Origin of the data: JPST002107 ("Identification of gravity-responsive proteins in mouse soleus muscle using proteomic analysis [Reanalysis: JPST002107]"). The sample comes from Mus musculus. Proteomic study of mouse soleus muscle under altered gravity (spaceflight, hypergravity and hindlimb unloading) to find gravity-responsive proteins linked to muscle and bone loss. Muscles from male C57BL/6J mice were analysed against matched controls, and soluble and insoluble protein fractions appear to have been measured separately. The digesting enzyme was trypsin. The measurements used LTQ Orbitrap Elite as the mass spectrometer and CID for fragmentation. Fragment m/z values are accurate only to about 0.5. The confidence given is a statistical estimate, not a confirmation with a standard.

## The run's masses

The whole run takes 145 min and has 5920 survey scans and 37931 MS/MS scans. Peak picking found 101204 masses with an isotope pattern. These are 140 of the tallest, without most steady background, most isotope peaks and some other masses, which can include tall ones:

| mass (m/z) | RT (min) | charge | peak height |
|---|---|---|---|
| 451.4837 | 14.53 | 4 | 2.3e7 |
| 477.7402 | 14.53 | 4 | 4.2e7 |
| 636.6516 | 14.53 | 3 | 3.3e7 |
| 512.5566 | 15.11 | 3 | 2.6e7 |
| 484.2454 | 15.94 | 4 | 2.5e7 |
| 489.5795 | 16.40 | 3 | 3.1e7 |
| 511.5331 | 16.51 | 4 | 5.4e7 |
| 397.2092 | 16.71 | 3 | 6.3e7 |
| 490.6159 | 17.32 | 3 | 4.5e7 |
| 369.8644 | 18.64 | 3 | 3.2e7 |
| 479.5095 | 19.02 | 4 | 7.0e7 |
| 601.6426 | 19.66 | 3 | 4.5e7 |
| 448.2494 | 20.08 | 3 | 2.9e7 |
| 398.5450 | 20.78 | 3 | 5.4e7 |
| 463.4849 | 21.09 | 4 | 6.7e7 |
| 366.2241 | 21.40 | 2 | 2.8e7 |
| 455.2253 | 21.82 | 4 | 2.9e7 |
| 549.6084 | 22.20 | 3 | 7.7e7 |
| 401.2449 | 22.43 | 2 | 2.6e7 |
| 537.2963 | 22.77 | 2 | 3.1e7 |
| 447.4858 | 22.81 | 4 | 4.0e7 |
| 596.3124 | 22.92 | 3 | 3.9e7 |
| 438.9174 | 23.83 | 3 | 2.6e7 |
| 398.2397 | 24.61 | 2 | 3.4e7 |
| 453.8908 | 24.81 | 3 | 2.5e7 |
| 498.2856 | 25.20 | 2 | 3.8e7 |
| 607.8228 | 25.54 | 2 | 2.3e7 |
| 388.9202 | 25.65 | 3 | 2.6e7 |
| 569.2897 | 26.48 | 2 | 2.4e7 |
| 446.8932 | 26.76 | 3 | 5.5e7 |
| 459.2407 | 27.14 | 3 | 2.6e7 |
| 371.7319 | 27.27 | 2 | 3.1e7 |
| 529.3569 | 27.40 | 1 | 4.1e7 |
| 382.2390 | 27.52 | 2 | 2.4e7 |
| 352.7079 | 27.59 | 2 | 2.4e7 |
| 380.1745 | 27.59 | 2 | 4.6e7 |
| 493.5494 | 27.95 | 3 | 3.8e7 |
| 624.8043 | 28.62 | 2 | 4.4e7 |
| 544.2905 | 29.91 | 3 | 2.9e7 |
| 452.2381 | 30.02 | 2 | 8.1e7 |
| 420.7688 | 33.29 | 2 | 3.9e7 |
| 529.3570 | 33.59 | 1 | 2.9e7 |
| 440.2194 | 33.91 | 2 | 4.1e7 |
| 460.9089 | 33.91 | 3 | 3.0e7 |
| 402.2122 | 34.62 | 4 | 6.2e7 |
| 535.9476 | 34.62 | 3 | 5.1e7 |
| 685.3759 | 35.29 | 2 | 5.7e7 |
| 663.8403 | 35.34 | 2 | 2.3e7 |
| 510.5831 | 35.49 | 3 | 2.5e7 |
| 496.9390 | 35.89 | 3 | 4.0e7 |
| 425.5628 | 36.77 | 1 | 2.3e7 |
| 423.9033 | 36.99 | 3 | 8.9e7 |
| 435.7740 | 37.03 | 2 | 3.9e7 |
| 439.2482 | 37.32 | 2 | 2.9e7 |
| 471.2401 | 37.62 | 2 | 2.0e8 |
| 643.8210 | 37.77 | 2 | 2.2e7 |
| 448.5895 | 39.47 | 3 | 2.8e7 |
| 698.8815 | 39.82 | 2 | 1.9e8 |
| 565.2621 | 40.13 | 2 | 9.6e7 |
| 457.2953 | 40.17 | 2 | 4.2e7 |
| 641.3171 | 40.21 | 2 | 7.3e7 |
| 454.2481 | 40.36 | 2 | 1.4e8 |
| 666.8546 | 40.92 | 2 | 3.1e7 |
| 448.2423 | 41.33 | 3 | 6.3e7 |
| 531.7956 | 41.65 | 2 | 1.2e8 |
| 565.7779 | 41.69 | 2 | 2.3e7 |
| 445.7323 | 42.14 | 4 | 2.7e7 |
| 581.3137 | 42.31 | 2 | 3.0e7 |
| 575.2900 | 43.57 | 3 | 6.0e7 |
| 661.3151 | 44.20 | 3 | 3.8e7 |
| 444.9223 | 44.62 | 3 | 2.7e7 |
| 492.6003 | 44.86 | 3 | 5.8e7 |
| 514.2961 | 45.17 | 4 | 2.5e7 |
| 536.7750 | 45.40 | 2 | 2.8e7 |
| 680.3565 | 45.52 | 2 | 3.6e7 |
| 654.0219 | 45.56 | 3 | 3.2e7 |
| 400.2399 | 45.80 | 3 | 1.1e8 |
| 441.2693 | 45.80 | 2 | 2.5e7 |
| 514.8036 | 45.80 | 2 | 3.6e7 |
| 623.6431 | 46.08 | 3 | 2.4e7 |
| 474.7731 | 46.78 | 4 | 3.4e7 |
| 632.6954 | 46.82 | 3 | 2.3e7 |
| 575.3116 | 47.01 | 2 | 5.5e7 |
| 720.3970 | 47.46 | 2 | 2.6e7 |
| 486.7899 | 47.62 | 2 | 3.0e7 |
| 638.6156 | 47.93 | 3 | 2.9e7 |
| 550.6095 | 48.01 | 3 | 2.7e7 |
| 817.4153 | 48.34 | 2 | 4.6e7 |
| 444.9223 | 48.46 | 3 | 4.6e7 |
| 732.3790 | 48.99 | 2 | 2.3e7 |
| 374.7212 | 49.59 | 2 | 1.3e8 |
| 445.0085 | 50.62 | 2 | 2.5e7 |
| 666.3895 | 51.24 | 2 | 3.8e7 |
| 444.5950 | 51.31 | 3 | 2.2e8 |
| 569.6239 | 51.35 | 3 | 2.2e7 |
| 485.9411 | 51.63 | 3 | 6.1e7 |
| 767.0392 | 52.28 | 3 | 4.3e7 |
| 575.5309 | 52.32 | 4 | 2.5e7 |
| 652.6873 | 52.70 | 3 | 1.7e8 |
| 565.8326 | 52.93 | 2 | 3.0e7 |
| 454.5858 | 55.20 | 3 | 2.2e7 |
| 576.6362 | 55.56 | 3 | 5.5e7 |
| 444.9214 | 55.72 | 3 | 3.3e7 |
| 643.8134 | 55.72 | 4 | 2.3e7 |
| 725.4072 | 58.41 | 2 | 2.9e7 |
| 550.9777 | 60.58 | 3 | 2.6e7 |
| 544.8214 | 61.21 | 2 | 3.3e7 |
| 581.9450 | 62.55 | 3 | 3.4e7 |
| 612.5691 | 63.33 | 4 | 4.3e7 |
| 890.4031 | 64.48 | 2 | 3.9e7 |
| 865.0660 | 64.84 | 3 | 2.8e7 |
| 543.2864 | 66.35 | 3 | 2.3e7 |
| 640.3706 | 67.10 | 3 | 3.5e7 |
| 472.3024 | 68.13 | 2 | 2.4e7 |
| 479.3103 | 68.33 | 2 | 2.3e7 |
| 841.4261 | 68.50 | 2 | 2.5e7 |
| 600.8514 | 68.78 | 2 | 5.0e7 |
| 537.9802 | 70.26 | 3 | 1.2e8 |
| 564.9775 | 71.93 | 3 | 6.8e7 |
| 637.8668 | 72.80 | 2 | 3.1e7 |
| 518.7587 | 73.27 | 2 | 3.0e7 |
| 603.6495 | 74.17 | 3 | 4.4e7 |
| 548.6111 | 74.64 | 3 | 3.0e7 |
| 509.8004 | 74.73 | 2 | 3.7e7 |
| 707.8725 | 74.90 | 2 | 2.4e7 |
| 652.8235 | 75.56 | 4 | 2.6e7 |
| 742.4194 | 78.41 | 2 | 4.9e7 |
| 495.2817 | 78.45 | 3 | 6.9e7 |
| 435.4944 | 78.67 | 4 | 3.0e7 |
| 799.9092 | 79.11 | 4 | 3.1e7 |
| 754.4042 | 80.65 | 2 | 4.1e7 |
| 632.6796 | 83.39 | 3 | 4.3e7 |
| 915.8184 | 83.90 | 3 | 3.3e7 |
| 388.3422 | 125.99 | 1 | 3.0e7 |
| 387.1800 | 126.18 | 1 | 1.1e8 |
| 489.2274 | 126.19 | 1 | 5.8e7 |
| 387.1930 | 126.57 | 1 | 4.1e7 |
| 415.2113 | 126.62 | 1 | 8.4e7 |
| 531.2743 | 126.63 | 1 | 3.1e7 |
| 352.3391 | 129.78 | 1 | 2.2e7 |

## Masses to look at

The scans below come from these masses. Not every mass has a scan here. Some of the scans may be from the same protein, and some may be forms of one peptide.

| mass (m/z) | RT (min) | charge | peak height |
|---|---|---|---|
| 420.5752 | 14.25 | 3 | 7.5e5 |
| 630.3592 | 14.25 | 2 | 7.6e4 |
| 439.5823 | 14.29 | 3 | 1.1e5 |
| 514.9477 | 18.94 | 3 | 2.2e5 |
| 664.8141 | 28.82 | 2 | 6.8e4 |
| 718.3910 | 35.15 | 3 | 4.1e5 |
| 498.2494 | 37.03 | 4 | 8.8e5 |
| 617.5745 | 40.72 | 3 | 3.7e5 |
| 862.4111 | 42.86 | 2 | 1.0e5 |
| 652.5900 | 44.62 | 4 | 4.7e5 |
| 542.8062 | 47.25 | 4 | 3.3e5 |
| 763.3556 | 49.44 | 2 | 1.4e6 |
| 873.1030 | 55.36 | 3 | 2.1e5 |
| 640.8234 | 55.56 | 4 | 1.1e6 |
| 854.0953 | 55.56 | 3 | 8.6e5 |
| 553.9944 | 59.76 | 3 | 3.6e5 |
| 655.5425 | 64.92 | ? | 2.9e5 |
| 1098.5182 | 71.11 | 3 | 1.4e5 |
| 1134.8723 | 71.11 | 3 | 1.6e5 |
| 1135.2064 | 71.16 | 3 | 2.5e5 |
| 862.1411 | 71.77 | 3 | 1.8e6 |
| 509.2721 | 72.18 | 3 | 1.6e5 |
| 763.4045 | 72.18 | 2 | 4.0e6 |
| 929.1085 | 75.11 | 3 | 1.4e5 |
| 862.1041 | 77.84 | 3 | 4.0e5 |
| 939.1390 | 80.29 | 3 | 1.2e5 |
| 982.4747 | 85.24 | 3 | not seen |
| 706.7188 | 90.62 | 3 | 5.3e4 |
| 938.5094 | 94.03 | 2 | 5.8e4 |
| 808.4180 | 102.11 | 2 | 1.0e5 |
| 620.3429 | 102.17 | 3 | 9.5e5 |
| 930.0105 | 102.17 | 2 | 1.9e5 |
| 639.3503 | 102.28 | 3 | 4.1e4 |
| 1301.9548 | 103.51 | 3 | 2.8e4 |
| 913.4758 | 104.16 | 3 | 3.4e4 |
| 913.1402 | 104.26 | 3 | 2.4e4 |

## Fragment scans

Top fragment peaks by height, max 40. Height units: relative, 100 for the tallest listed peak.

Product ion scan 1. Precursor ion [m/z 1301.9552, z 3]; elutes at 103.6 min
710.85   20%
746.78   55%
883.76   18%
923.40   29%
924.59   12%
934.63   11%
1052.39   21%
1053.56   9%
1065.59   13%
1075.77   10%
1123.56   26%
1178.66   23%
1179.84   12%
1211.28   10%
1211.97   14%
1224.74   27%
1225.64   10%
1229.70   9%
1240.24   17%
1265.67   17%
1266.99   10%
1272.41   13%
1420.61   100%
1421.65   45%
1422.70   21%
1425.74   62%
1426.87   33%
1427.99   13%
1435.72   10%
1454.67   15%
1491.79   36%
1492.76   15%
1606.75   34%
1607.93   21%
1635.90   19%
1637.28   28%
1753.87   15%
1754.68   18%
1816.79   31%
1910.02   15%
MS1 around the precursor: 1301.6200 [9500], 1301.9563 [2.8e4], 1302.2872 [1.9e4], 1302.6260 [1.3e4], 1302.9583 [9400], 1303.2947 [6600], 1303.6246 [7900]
Explained peaks:
y12++	710.85
y13++	746.78
y7	923.40
y7 isotope	924.59
y8	1052.39
y8 isotope	1053.56
y9	1123.56
y10	1224.74
y10 isotope	1225.64
b12	1266.99
y12	1420.61
y12 isotope	1421.65
y13	1491.79
y13 isotope	1492.76
y14	1606.75
y14 isotope	1607.93
y15	1753.87
y15 isotope	1754.68
y31++	1816.79
b17	1910.02
ID: [Carbamyl]-SAAPGLLRQELSC[Carbamidomethyl]PLC[Carbamidomethyl]LQLFDAPVTAEC[Carbamidomethyl]GHSFC[Carbamidomethyl]R
Assignment confidence: 0.30

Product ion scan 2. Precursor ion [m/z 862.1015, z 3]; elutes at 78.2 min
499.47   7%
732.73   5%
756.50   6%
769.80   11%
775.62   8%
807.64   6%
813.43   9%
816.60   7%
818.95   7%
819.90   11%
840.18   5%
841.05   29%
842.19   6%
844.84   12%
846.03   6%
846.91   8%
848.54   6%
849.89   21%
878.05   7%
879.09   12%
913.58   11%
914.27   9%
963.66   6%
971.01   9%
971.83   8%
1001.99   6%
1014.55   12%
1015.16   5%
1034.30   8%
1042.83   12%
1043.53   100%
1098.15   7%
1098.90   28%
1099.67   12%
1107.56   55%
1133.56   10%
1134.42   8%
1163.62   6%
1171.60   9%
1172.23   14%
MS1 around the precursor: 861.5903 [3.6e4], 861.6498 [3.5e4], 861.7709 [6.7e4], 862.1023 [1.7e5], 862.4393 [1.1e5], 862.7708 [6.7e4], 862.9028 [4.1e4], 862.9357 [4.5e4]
Explained peaks:
y15++	849.89
y16++	878.05
y17++	913.58
y18++	971.01
y19++	1014.55
y20++	1042.83
y21-H2O++	1098.15
y21++	1107.56
y22++	1171.60
ID: AGLEQGSDAGYLAESQKFGELALTK picked at isotope +1
Assignment confidence: 0.40
Next best: AGLEQ[Deamidated]GSDAGYLAESQKFGELALTK - 0.25; AGLEQGSDAGYLAESQ[Deamidated]KFGELALTK - 0.15

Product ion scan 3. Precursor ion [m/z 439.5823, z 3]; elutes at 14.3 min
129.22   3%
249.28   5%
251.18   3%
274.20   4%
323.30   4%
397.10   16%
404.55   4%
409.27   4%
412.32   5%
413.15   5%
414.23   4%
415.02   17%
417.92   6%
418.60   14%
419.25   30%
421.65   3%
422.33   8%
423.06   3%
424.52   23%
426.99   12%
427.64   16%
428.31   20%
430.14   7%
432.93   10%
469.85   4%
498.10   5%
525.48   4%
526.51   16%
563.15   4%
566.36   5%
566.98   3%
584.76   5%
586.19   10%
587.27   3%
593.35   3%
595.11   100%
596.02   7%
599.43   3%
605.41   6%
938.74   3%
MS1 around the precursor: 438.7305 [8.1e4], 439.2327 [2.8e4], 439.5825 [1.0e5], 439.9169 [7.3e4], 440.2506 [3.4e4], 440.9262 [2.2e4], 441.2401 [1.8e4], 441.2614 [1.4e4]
Explained peaks:
b2	323.30
y9+++	397.10
b3-NH3	419.25
y8++	498.10
b8-H2O++	526.51
b9++ or y9-H2O++	586.19
y9++	595.11
b4	599.43
y5	605.41
ID: KH[Carbamidomethyl]IYIDKNTK
Assignment confidence: 0.25
Next best: K[Carbamidomethyl]HIYIDKNTK - 0.20; [Carbamidomethyl]-KHIYIDKNTK - 0.20
The fragments leave the site open.

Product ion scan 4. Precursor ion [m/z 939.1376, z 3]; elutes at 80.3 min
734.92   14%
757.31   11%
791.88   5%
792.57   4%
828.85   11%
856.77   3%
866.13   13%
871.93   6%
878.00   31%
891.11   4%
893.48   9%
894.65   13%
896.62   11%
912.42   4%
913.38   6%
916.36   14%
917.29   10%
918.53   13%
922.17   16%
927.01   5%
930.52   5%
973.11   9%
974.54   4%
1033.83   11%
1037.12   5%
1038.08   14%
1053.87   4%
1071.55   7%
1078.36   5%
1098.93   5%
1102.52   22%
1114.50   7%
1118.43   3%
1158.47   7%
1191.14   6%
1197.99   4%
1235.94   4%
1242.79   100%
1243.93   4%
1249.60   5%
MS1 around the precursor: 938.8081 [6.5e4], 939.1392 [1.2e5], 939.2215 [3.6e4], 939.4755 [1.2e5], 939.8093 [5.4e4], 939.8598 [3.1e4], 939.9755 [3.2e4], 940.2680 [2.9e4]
Explained peaks: -
ID: no reliable match

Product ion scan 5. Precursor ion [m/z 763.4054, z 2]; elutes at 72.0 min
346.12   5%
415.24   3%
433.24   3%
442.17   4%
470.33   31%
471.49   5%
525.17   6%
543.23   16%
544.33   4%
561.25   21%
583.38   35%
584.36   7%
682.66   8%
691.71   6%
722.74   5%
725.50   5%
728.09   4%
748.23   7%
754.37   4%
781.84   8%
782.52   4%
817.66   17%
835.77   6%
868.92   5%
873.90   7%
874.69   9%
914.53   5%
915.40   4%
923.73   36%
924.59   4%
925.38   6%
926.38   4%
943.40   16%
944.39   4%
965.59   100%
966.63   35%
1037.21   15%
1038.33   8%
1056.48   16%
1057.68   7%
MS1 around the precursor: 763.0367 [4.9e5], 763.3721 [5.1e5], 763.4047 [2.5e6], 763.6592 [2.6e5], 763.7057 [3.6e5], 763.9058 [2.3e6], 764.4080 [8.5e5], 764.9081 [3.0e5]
Explained peaks:
b3	346.12
b4-H2O	415.24
b4	433.24
y4	470.33
y4 isotope	471.49
b5-H2O	543.23
b5	561.25
y5	583.38
y5 isotope	584.36
p-H2O++	754.37
b8-H2O	925.38
b8	943.40
b8 isotope	944.39
y8	965.59
y8 isotope	966.63
b9	1056.48
b9 isotope	1057.68
ID: TDESQPWVLPVVR
Assignment confidence: 0.99

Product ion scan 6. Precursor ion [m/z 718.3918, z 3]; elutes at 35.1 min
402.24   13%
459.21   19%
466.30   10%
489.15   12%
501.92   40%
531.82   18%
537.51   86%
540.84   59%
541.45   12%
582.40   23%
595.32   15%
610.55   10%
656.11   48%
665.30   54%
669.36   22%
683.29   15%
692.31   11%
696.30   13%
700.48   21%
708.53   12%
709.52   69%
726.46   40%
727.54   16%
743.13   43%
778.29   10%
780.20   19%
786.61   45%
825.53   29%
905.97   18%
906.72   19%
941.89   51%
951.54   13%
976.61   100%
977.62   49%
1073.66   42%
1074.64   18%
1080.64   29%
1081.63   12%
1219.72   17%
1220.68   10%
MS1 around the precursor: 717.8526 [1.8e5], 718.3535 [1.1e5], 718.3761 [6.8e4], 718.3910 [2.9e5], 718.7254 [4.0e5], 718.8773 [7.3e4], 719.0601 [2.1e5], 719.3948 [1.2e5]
Explained peaks:
b10++	466.30
b11++	501.92
y12-H2O++	531.82
b12++	537.51
y12++	540.84
y6	582.40
b6	595.32
b15-H2O++	656.11
b15++	665.30
y7	669.36
y16++	683.29
b7	692.31
y8-H2O	708.53
y8	726.46
y8 isotope	727.54
b17++	743.13
y18++	780.20
b18++	786.61
y9	825.53
b21++ or y21-H2O++	905.97
b22++	941.89
b12	1073.66
b12 isotope	1074.64
y12	1080.64
y12 isotope	1081.63
ID: RAPAAQPPAAAAPSAVGSPAAAPR
Assignment confidence: 0.99

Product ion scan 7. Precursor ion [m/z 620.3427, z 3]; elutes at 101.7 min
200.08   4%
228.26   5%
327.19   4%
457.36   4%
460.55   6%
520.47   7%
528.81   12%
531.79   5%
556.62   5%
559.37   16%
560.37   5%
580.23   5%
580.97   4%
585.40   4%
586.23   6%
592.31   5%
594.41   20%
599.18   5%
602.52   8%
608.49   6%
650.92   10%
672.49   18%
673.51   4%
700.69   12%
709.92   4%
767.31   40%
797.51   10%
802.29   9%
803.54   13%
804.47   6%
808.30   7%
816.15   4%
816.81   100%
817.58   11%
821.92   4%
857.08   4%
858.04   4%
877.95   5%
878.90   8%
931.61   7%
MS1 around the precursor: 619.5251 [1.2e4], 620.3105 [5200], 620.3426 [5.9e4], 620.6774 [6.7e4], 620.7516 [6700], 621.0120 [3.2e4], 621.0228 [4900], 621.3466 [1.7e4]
Explained peaks:
b2	228.26
b3	327.19
y8-H2O++	457.36
b9++	528.81
y9++	531.79
y5	559.37
y5 isotope	560.37
b10-H2O++	585.40
b10++	594.41
b11++	650.92
y6	672.49
y6 isotope	673.51
b12++	700.69
y12++	709.92
y13++	767.31
b7	797.51
y7	803.54
y7 isotope	804.47
y14++	816.81
b15++	857.08
y8	931.61
ID: NLVNKEVMQMLVELAK
Assignment confidence: 0.99

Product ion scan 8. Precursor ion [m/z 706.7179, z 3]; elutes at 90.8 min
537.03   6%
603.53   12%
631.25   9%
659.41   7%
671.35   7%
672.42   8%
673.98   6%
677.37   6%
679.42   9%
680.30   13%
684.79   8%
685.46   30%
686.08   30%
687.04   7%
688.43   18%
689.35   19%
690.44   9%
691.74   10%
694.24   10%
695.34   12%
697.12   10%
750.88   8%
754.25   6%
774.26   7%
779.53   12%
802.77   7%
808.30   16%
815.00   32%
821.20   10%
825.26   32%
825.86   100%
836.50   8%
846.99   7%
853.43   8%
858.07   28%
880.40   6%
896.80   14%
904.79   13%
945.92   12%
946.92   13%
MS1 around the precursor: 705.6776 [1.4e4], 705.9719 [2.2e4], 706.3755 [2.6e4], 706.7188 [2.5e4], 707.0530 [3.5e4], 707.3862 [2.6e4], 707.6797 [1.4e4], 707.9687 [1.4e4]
Explained peaks:
b9++	537.03
y16+++	631.25
b6-H2O	680.30
y6-H2O	685.46
b7-H2O	779.53
y15++	896.80
y16++	945.92
ID: NLVNKEVM[Oxidation]QMLVELAKSR
Assignment confidence: 0.30
Next best: NLVNKEVMQM[Oxidation]LVELAKSR - 0.30
The fragments leave the site open.

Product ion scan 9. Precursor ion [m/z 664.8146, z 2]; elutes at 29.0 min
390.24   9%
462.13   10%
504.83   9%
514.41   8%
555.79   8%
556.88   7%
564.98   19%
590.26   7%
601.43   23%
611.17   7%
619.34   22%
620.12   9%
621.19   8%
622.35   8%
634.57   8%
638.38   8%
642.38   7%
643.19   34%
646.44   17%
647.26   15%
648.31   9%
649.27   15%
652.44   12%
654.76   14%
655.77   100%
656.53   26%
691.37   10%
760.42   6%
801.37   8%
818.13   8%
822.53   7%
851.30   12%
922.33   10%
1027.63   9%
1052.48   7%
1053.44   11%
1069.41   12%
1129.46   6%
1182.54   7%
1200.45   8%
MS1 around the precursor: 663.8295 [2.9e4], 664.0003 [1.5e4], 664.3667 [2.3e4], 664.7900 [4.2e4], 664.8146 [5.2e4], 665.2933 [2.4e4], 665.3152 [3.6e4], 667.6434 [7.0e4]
Explained peaks:
y5	601.43
p-H2O++	655.77
b11	1053.44
y11	1129.46
y12	1200.45
ID: [Carbamidomethyl]-AAGEPGTSMPPEK
Assignment confidence: 0.25
Next best: MSSQFGTRTGEK - 0.20
The evidence is split between these peptides.

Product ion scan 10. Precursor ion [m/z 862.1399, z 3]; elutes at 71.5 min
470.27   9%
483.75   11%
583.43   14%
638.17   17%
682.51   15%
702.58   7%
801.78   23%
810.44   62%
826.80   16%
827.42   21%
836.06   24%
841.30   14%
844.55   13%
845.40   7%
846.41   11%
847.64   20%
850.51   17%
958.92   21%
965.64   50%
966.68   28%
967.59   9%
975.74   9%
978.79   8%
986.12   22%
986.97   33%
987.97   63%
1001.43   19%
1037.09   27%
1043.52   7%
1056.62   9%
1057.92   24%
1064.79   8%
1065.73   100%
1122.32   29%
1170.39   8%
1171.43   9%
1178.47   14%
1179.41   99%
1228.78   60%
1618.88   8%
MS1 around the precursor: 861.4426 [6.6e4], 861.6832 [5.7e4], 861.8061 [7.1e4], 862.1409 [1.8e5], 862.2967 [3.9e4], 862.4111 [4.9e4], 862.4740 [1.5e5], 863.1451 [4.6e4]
Relative to scan 5, this peptide measures about 1058.60 Da heavier. Recurring here: that scan's y4, y5 and y8.
Explained peaks:
y4	470.27
y5	583.43
b12++	638.17
y6	682.51
b13++	702.58
b15-H2O++ or b15-NH3++	801.78
b15++	810.44
y16++	958.92
y8	965.64
y8 isotope	966.68
y17-H2O++	978.79
y17++	987.97
b18++	1001.43
y18++	1037.09
y19-H2O++	1056.62
b19++	1057.92
y19++	1065.73
y20++	1122.32
y21-H2O++	1170.39
y21++	1179.41
y22++	1228.78
ID: KVNLGVGAYRTDESQ[Deamidated]PWVLPVVR
Assignment confidence: 0.70

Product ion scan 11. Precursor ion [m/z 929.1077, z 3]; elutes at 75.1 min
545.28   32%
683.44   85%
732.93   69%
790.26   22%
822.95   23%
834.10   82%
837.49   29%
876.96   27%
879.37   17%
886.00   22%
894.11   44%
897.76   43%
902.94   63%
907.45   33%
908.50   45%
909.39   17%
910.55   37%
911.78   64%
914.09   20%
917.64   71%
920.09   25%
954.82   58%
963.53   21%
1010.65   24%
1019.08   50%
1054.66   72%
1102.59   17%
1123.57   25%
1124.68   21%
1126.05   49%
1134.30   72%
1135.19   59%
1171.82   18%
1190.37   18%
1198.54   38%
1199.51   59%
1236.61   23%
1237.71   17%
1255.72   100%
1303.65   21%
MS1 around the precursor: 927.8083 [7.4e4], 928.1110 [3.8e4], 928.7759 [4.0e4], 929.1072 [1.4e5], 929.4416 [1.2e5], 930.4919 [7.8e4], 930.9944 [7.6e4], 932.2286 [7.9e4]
Explained peaks:
y13++	790.26
y7	834.10
y21+++	837.49
b7	876.96
y15++	897.76
b15++	911.78
y16++	954.82
y17++	1019.08
y18++	1054.66
y19++	1134.30
y21++	1255.72
ID: QFLEC[Carbamidomethyl]AQN[Deamidated]QSDVKLC[Carbamidomethyl]EGFNEVLR
Assignment confidence: 0.40
Next best: QFLEC[Carbamidomethyl]AQNQ[Deamidated]SDVKLC[Carbamidomethyl]EGFNEVLR - 0.20; QFLEC[Carbamidomethyl]AQNQSDVKLC[Carbamidomethyl]EGFN[Deamidated]EVLR - 0.15; QFLEC[Carbamidomethyl]AQ[Deamidated]NQSDVKLC[Carbamidomethyl]EGFNEVLR - 0.10
The fragments leave the site open.

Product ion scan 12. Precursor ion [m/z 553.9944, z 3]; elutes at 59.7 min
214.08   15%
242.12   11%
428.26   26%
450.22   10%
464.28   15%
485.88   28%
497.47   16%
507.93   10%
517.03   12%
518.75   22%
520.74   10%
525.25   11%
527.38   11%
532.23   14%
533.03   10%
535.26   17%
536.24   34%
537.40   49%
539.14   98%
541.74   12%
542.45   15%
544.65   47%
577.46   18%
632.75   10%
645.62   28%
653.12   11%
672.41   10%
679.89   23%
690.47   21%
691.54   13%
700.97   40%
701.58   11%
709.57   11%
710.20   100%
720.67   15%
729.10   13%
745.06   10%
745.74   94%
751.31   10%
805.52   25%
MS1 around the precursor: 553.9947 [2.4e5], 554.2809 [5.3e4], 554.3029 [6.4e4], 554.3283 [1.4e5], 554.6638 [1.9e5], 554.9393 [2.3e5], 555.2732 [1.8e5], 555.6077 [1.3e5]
Explained peaks:
a2	214.08
b2	242.12
b7++	428.26
y4	464.28
b8++	485.88
y13+++	497.47
y9++	517.03
b9++	542.45
y5	577.46
y11++	645.62
b11++ or y6-H2O	672.41
y6	690.47
y12++	710.20
b12++	729.10
y13++	745.74
y7	805.52
ID: [Carbamidomethyl]-LAEKEKVDLLFLGK
Assignment confidence: 0.80

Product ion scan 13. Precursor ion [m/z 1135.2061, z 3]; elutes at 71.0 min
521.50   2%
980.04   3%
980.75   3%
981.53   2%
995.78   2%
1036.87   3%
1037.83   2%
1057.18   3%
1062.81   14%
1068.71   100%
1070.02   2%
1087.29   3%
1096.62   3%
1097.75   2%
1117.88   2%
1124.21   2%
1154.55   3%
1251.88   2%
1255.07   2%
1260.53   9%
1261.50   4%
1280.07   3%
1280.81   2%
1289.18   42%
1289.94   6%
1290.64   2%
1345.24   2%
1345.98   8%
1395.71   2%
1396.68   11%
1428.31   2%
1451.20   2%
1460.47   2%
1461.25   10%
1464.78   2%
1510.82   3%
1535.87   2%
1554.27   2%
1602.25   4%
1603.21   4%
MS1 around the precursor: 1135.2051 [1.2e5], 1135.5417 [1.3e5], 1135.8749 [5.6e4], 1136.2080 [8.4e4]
Explained peaks:
y17++	980.04
y18++	1036.87
y9	1096.62
y9 isotope	1097.75
y22++	1260.53
y24++	1345.24
y25++	1395.71
ID: SLPSVETLGC[Carbamidomethyl]TSVIC[Carbamidomethyl]SDKTGTLTTNQMSVC[Carbamidomethyl]R picked at isotope +1
Assignment confidence: 0.55
Next best: SLPSVETLGC[Carbamidomethyl]TSVIC[Carbamidomethyl]SDKTGTLTTN[Deamidated]QMSVC[Carbamidomethyl]R - 0.10; SLPSVETLGC[Carbamidomethyl]TSVIC[Carbamidomethyl]SDKTGTLTTNQ[Deamidated]MSVC[Carbamidomethyl]R - 0.05

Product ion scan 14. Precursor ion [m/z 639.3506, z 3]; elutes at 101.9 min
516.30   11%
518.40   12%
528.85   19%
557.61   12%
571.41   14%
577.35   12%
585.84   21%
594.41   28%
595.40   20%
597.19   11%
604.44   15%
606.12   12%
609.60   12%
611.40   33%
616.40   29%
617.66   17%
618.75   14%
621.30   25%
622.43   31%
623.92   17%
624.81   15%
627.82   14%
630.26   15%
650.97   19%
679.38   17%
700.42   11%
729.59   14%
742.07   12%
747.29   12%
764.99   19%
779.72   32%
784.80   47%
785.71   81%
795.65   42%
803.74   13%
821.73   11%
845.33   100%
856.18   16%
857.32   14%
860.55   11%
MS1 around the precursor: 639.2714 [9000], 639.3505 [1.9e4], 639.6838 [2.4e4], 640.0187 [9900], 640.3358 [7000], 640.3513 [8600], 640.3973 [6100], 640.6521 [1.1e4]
Explained peaks: -
ID: no confident match

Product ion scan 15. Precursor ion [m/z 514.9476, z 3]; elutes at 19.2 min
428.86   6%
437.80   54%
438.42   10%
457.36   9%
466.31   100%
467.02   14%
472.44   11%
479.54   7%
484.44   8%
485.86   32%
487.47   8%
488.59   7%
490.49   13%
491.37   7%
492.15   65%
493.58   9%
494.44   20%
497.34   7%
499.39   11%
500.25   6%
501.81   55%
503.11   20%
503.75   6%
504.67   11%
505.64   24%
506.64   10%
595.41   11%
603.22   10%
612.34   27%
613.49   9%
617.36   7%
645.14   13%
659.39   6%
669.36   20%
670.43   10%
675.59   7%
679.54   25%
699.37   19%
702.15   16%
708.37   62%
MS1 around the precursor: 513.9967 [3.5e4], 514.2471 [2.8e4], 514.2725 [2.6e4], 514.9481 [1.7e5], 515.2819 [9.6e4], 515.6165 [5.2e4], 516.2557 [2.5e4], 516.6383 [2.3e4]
Explained peaks:
y7++	466.31
b5	497.34
b9++	499.39
b6	612.34
b6 isotope	613.49
b11++	617.36
y11++	659.39
y12++	708.37
ID: KPISADAK[Carbamidomethyl]EVHYK
Assignment confidence: 0.30
Next best: KPISADAKEVH[Carbamidomethyl]YK - 0.25; KPISAD[Carbamidomethyl]AKEVHYK - 0.05
The fragments leave the site open.

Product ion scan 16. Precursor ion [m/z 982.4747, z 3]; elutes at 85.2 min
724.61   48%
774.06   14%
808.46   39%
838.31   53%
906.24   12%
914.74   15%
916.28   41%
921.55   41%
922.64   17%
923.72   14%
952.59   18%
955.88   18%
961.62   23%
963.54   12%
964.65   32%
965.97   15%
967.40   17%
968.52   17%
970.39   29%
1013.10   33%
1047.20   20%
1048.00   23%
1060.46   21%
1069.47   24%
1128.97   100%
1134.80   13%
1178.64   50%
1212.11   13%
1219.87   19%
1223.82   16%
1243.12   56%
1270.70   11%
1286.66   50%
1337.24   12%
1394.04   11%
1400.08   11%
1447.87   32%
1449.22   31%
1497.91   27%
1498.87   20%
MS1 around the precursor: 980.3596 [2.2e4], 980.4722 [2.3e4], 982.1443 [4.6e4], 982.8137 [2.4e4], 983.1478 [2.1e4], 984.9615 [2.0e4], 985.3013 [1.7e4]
Explained peaks:
y14++	724.61
y8	808.46
y16++	838.31
b17++	906.24
y18++	916.28
y9	921.55
y9 isotope	922.64
b18++	963.54
b19++	1013.10
y20++	1048.00
b20++	1069.47
y21++	1128.97
y22++	1178.64
b23++	1212.11
y23++	1243.12
b12	1270.70
y24++	1286.66
y25++	1337.24
y26++	1394.04
b27++	1400.08
b14	1497.91
b14 isotope	1498.87
ID: ASNTSEVYFDGVKVPSEN[Deamidated]VLGEVGDGFK
Assignment confidence: 0.55

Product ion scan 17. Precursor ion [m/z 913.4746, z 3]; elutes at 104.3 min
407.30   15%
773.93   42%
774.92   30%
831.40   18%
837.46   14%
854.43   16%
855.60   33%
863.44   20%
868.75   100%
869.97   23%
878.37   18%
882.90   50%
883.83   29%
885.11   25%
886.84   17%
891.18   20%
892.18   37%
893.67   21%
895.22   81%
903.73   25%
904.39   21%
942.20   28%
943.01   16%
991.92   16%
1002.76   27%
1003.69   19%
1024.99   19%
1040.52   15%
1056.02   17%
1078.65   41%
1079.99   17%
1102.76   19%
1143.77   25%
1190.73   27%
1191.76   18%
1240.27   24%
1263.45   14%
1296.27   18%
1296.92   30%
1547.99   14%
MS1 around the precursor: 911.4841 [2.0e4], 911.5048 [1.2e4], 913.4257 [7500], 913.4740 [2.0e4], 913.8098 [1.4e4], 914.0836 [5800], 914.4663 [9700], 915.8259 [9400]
Explained peaks:
y3	407.30
b8-H2O	837.46
b8	855.60
y7	863.44
y15++	868.75
y16++	942.20
y17++	991.92
b18++ or b9	1002.76
y18++	1056.02
b23++	1296.27
ID: GQLTIDQVFPYPSVLSEEQAQFLK picked at isotope +1
Assignment confidence: 0.50
Next best: GQLTIDQ[Deamidated]VFPYPSVLSEEQAQFLK - 0.10

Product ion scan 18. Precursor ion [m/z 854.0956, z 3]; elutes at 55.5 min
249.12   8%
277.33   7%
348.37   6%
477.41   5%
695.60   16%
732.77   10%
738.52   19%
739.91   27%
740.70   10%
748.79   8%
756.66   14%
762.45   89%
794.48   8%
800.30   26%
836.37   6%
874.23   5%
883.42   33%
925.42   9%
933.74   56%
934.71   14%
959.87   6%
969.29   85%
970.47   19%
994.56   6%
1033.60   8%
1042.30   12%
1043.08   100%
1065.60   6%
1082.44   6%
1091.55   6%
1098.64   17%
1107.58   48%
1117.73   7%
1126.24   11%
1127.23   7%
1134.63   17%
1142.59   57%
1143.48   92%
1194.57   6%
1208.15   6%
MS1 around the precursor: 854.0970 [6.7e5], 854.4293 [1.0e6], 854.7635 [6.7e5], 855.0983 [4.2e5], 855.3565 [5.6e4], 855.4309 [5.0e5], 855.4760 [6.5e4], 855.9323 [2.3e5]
Explained peaks:
a2	249.12
b2	277.33
b4	477.41
y19+++ or b6	695.60
y20+++	738.52
b13++	748.79
y21+++	762.45
y7	794.48
y16++	883.42
y17++	933.74
y18++	969.29
y9	994.56
y19-H2O++	1033.60
y19++	1042.30
y10	1065.60
b10	1082.44
b21++	1126.24
y21++	1142.59
y11	1194.57
ID: YLAEFATGNDRKEAAENSLVAYK
Assignment confidence: 0.99

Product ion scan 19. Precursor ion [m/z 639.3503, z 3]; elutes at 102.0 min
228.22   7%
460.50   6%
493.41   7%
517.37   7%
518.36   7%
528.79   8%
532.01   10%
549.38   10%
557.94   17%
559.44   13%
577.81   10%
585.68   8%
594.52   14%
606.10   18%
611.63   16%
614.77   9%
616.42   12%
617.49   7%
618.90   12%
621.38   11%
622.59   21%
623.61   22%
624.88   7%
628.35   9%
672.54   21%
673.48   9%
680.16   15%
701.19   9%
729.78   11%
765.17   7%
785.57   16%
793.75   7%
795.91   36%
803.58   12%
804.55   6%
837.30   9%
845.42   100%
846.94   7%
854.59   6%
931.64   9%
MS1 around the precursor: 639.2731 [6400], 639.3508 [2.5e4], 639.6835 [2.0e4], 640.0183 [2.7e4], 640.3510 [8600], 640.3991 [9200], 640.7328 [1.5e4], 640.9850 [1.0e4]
Relative to scan 7, the neutral mass is about 57.02 Da heavier. Recurring here: scan 7's b2, y5, y6, y7, y8 and y9++. Shifted by that mass, divided by the ion's charge: that scan's b7 to 854.59, y13++ to 795.91, y14++ to 845.42.
Explained peaks:
b2	228.22
y4	460.50
b8++	493.41
y9++	532.01
y5	559.44
y6	672.54
y6 isotope	673.48
y7-H2O	785.57
b13++	793.75
y13++	795.91
y7	803.58
y7 isotope	804.55
y14++	845.42
b7	854.59
y8	931.64
ID: NLVNK[Carbamidomethyl]EVMQMLVELAK
Assignment confidence: 0.50
Next best: NLVNKE[Carbamidomethyl]VMQMLVELAK - 0.20
The fragments leave the site open.

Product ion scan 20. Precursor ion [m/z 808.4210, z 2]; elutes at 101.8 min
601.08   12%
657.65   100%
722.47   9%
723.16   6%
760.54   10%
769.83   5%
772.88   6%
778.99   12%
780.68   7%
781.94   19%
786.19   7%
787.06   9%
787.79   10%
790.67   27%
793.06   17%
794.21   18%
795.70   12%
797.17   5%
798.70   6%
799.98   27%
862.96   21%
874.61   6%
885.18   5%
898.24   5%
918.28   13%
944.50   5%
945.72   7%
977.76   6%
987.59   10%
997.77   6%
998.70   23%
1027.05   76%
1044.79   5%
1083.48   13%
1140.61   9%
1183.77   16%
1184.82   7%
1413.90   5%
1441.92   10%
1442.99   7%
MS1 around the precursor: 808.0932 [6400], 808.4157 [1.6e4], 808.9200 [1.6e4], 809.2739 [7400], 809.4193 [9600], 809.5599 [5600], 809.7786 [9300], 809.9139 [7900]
Explained peaks:
b11++	601.08
b12++	657.65
y7	790.67
a7	798.70
b11-NH3	1183.77
b11-NH3 isotope	1184.82
a13	1413.90
b13	1441.92
b13 isotope	1442.99
ID: [Carbamidomethyl]-ERIQNAGGSVMIQR
Assignment confidence: 0.15
Next best: E[Carbamidomethyl]RIQNAGGSVMIQR - 0.10
The fragments leave the site open.

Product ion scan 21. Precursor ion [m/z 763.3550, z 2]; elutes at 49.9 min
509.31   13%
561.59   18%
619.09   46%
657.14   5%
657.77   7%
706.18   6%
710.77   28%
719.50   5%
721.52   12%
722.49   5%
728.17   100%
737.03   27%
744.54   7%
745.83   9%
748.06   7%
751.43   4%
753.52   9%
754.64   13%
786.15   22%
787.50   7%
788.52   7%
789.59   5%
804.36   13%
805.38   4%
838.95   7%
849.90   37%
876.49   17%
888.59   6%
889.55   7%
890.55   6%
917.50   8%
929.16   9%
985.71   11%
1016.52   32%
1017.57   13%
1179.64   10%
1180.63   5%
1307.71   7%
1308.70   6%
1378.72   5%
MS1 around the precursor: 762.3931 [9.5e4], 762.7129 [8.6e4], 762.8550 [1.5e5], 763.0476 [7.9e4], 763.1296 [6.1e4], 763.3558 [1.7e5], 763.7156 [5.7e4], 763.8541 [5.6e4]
Explained peaks:
y4	509.31
y9++ or b4	561.59
y10++	619.09
y6	721.52
y6 isotope	722.49
p-H2O++	754.64
b6-H2O	787.50
b6-NH3	788.52
ID: [Carbamyl]-MDDREDLVYQAK
Assignment confidence: 0.80

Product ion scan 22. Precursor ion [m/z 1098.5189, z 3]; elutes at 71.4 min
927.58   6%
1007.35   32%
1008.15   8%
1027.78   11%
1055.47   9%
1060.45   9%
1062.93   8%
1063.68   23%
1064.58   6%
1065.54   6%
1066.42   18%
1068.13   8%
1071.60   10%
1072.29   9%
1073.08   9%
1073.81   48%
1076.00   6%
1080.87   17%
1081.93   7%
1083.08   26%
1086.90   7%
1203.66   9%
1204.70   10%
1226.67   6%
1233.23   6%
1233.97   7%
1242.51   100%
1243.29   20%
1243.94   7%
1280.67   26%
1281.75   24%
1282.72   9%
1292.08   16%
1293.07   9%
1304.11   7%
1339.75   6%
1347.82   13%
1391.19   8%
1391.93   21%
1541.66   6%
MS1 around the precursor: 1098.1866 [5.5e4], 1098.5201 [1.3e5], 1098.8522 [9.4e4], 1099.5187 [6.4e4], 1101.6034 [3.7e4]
Explained peaks:
b18++	1007.35
y26+++	1027.78
b19++	1055.47
y20-H2O++	1233.23
y20++	1242.51
y10	1280.67
y10 isotope	1281.75
y23++	1391.19
ID: LVEGLAQVPQGHC[Carbamidomethyl]EEHLDPLSIYC[Carbamidomethyl]EQDR picked at isotope +1
Assignment confidence: 0.40
Next best: LVEGLAQVPQGHC[Carbamidomethyl]EEHLDPLSIYC[Carbamidomethyl]EQ[Deamidated]DR - 0.10

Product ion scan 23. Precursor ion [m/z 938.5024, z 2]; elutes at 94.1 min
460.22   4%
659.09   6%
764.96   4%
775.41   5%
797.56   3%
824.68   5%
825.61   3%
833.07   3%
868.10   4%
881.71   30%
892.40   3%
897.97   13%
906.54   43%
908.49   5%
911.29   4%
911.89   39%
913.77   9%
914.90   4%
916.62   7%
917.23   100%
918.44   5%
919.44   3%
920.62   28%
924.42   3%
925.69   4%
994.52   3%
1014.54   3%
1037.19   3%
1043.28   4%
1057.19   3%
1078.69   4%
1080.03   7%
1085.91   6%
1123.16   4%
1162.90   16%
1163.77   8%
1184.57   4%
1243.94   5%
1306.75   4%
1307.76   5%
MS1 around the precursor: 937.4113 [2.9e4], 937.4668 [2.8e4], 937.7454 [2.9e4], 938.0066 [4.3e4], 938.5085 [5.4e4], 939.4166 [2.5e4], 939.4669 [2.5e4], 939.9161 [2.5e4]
Explained peaks:
y4	460.22
b7	797.56
y15++	881.71
y11	1307.76
ID: NLVNKEVMQ[Deamidated]M[Oxidation]LVELAK
Assignment confidence: 0.45
Next best: NLVN[Deamidated]KEVM[Oxidation]QMLVELAK - 0.10; NLVN[Deamidated]KEVMQM[Oxidation]LVELAK - 0.10
The fragments leave the site open.

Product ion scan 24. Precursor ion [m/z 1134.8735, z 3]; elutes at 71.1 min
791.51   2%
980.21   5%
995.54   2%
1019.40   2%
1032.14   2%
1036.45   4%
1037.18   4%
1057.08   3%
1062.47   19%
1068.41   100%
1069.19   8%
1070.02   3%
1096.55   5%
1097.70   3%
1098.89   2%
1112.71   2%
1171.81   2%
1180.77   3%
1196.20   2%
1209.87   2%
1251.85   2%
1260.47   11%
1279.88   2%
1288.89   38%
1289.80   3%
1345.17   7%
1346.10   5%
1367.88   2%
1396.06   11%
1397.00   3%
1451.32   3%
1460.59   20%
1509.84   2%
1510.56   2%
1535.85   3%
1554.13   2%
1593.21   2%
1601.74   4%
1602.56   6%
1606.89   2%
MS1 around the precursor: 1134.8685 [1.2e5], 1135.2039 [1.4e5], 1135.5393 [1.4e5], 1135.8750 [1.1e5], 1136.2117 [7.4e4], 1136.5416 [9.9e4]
Explained peaks:
y17++	980.21
y18++	1036.45
y29-H2O+++	1062.47
y29+++	1068.41
y9	1096.55
y22++	1260.47
y23++	1288.89
y24++	1345.17
y25++	1396.06
y26-H2O++	1451.32
y26++	1460.59
y29++	1601.74
ID: SLPSVETLGC[Carbamidomethyl]TSVIC[Carbamidomethyl]SDKTGTLTTNQMSVC[Carbamidomethyl]R
Assignment confidence: 0.90

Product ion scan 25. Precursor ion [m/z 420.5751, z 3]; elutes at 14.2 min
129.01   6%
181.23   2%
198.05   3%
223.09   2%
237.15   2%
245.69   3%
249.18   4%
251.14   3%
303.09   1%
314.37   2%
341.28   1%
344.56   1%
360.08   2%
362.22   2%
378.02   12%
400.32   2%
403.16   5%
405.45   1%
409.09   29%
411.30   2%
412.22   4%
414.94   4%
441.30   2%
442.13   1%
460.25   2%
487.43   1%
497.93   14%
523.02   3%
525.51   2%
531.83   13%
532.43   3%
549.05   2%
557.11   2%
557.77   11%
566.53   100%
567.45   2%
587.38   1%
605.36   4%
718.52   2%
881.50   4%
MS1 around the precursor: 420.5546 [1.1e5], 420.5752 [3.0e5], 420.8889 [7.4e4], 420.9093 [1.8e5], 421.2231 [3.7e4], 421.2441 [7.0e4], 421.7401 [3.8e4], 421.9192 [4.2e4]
Explained peaks:
y4++	245.69
b2-NH3	249.18
y9+++	378.02
p-H2O+++	414.94
y8++ or b8-H2O++	497.93
y9++	566.53
y5	605.36
y7	881.50
ID: KHIYIDKNTK
Assignment confidence: 0.99

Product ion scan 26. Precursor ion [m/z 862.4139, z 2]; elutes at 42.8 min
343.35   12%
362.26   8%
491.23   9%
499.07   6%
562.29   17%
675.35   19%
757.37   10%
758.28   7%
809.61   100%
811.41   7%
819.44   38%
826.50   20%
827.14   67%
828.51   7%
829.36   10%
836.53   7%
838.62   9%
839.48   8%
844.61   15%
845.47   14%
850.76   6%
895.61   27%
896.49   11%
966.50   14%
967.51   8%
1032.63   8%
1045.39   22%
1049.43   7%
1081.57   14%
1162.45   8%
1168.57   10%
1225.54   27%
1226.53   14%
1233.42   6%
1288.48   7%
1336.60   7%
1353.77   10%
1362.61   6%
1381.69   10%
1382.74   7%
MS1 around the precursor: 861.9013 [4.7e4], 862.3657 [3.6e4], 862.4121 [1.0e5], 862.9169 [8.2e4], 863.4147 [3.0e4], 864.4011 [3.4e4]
Explained peaks:
a4	343.35
y3	362.26
y4	491.23
y5	562.29
y6	675.35
b9-H2O	811.41
y16++	827.14
b9	829.36
y7	838.62
y8	895.61
y8 isotope	896.49
y9	966.50
y9 isotope	967.51
b11	1049.43
y10	1081.57
b12	1162.45
y11	1168.57
y12	1225.54
y12 isotope	1226.53
y13-NH3	1336.60
y13	1353.77
b14	1362.61
ID: AGLEQGSDAGYLAESQK
Assignment confidence: 0.99

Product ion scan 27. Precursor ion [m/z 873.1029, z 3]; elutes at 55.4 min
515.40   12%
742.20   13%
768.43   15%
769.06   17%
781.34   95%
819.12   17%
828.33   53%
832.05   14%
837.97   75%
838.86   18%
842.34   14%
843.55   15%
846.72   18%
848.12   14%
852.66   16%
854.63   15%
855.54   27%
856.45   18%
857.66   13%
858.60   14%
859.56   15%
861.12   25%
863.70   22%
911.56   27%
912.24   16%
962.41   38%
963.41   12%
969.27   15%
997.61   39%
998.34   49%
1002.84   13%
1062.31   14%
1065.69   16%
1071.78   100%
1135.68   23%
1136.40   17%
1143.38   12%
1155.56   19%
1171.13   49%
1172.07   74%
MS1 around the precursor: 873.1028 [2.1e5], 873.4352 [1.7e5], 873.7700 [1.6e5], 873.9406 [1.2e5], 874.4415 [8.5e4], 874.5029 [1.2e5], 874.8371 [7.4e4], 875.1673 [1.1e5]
Explained peaks:
y21+++	781.34
b15++	848.12
y16++	911.56
y17++	962.41
y18++	997.61
y10	1065.69
y20++	1135.68
y21++	1171.13
ID: YLAEFATGNDRK[Carbamidomethyl]EAAENSLVAYK
Assignment confidence: 0.25
Next best: YLAEFATGNDRKE[Carbamidomethyl]AAENSLVAYK - 0.10
The fragments leave the site open.

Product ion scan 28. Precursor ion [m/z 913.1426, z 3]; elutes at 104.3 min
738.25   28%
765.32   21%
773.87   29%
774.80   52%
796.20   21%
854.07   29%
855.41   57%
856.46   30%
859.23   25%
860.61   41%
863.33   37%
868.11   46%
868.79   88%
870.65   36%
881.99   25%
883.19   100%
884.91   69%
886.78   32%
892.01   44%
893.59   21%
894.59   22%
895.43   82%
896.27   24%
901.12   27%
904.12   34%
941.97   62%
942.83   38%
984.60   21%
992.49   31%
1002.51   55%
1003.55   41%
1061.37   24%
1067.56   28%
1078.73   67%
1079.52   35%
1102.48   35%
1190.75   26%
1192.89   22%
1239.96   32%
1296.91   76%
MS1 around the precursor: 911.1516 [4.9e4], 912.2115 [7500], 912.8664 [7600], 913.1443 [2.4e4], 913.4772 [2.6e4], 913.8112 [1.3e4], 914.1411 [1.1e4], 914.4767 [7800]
Explained peaks:
y13++ or b7-H2O	738.25
b14++	773.87
b8	855.41
b8 isotope	856.46
y7	863.33
y15++	868.79
y16++	941.97
y8	992.49
b9 or b18++	1002.51
y9	1079.52
b20++	1102.48
b22++	1239.96
ID: GQLTIDQVFPYPSVLSEEQAQFLK
Assignment confidence: 0.90

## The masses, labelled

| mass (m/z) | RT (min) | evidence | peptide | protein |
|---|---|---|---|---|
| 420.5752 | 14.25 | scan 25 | KHIYIDKNTK | Suclg1 |
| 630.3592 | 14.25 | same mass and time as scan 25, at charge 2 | KHIYIDKNTK | Suclg1 |
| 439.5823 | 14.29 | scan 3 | KH[Carbamidomethyl]IYIDKNTK (only a guess) | Suclg1, if the peptide is right |
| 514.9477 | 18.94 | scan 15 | KPISADAK[Carbamidomethyl]EVHYK (only a guess) | Fhl1, if the peptide is right |
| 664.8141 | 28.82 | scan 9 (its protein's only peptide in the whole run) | [Carbamidomethyl]-AAGEPGTSMPPEK (only a guess) | Rnf20, if the peptide is right (rests on one peptide) |
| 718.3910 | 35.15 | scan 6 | RAPAAQPPAAAAPSAVGSPAAAPR | Chchd2 |
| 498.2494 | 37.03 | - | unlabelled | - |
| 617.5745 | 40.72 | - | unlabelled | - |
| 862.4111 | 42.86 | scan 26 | AGLEQGSDAGYLAESQK | Hadha |
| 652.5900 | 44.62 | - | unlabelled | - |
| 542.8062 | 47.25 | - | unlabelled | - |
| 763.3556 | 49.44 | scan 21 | [Carbamyl]-MDDREDLVYQAK (uncertain) | Ywhae, if the peptide is right |
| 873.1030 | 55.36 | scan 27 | YLAEFATGNDRK[Carbamidomethyl]EAAENSLVAYK (only a guess) | Ywhae, if the peptide is right |
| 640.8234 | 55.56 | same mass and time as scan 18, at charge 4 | YLAEFATGNDRKEAAENSLVAYK | Ywhae |
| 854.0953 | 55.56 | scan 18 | YLAEFATGNDRKEAAENSLVAYK | Ywhae |
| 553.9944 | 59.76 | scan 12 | [Carbamidomethyl]-LAEKEKVDLLFLGK (uncertain) | Etfb, if the peptide is right |
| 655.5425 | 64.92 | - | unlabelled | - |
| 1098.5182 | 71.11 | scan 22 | LVEGLAQVPQGHC[Carbamidomethyl]EEHLDPLSIYC[Carbamidomethyl]EQDR picked at isotope +1 (only a guess) | Trim72, if the peptide is right |
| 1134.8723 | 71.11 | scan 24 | SLPSVETLGC[Carbamidomethyl]TSVIC[Carbamidomethyl]SDKTGTLTTNQMSVC[Carbamidomethyl]R | Atp2a2 (or a close relative) |
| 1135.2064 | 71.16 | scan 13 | SLPSVETLGC[Carbamidomethyl]TSVIC[Carbamidomethyl]SDKTGTLTTNQMSVC[Carbamidomethyl]R picked at isotope +1 (uncertain) | Atp2a2 (or a close relative), if the peptide is right |
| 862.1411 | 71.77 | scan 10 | KVNLGVGAYRTDESQ[Deamidated]PWVLPVVR (uncertain) | Got1, if the peptide is right |
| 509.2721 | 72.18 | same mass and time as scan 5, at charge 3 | TDESQPWVLPVVR | Got1 |
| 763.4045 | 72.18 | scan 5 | TDESQPWVLPVVR | Got1 |
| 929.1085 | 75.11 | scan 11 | QFLEC[Carbamidomethyl]AQN[Deamidated]QSDVKLC[Carbamidomethyl]EGFNEVLR (site uncertain) | Chchd2 |
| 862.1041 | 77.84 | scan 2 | AGLEQGSDAGYLAESQKFGELALTK picked at isotope +1 (only a guess) | Hadha, if the peptide is right |
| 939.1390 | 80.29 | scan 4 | unlabelled | - |
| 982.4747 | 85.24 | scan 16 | ASNTSEVYFDGVKVPSEN[Deamidated]VLGEVGDGFK (uncertain) | Acadvl, if the peptide is right |
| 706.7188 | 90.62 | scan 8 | NLVNKEVM[Oxidation]QMLVELAKSR (only a guess) | Gpi, if the peptide is right |
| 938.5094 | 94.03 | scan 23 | NLVNKEVMQ[Deamidated]M[Oxidation]LVELAK (only a guess) | Gpi, if the peptide is right |
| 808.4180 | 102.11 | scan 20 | [Carbamidomethyl]-ERIQNAGGSVMIQR (only a guess) | Ppm1b (or a close relative), if the peptide is right |
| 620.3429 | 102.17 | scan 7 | NLVNKEVMQMLVELAK | Gpi |
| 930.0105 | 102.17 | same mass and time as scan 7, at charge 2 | NLVNKEVMQMLVELAK | Gpi |
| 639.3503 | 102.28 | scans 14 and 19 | NLVNK[Carbamidomethyl]EVMQMLVELAK (uncertain) | Gpi, if the peptide is right |
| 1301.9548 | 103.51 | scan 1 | [Carbamyl]-SAAPGLLRQELSC[Carbamidomethyl]PLC[Carbamidomethyl]LQLFDAPVTAEC[Carbamidomethyl]GHSFC[Carbamidomethyl]R (only a guess) | Trim72, if the peptide is right |
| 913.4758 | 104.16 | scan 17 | GQLTIDQVFPYPSVLSEEQAQFLK picked at isotope +1 (uncertain) | Acadvl, if the peptide is right |
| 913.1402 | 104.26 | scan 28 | GQLTIDQVFPYPSVLSEEQAQFLK | Acadvl |

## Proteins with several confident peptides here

- Scans 6 and 11: 2 peptides of Coiled-coil-helix-coiled-coil-helix domain-containing protein 2 (Chchd2, Q9D1L0). These scans cover residues 28-51 and 122-144 of its 153 residues.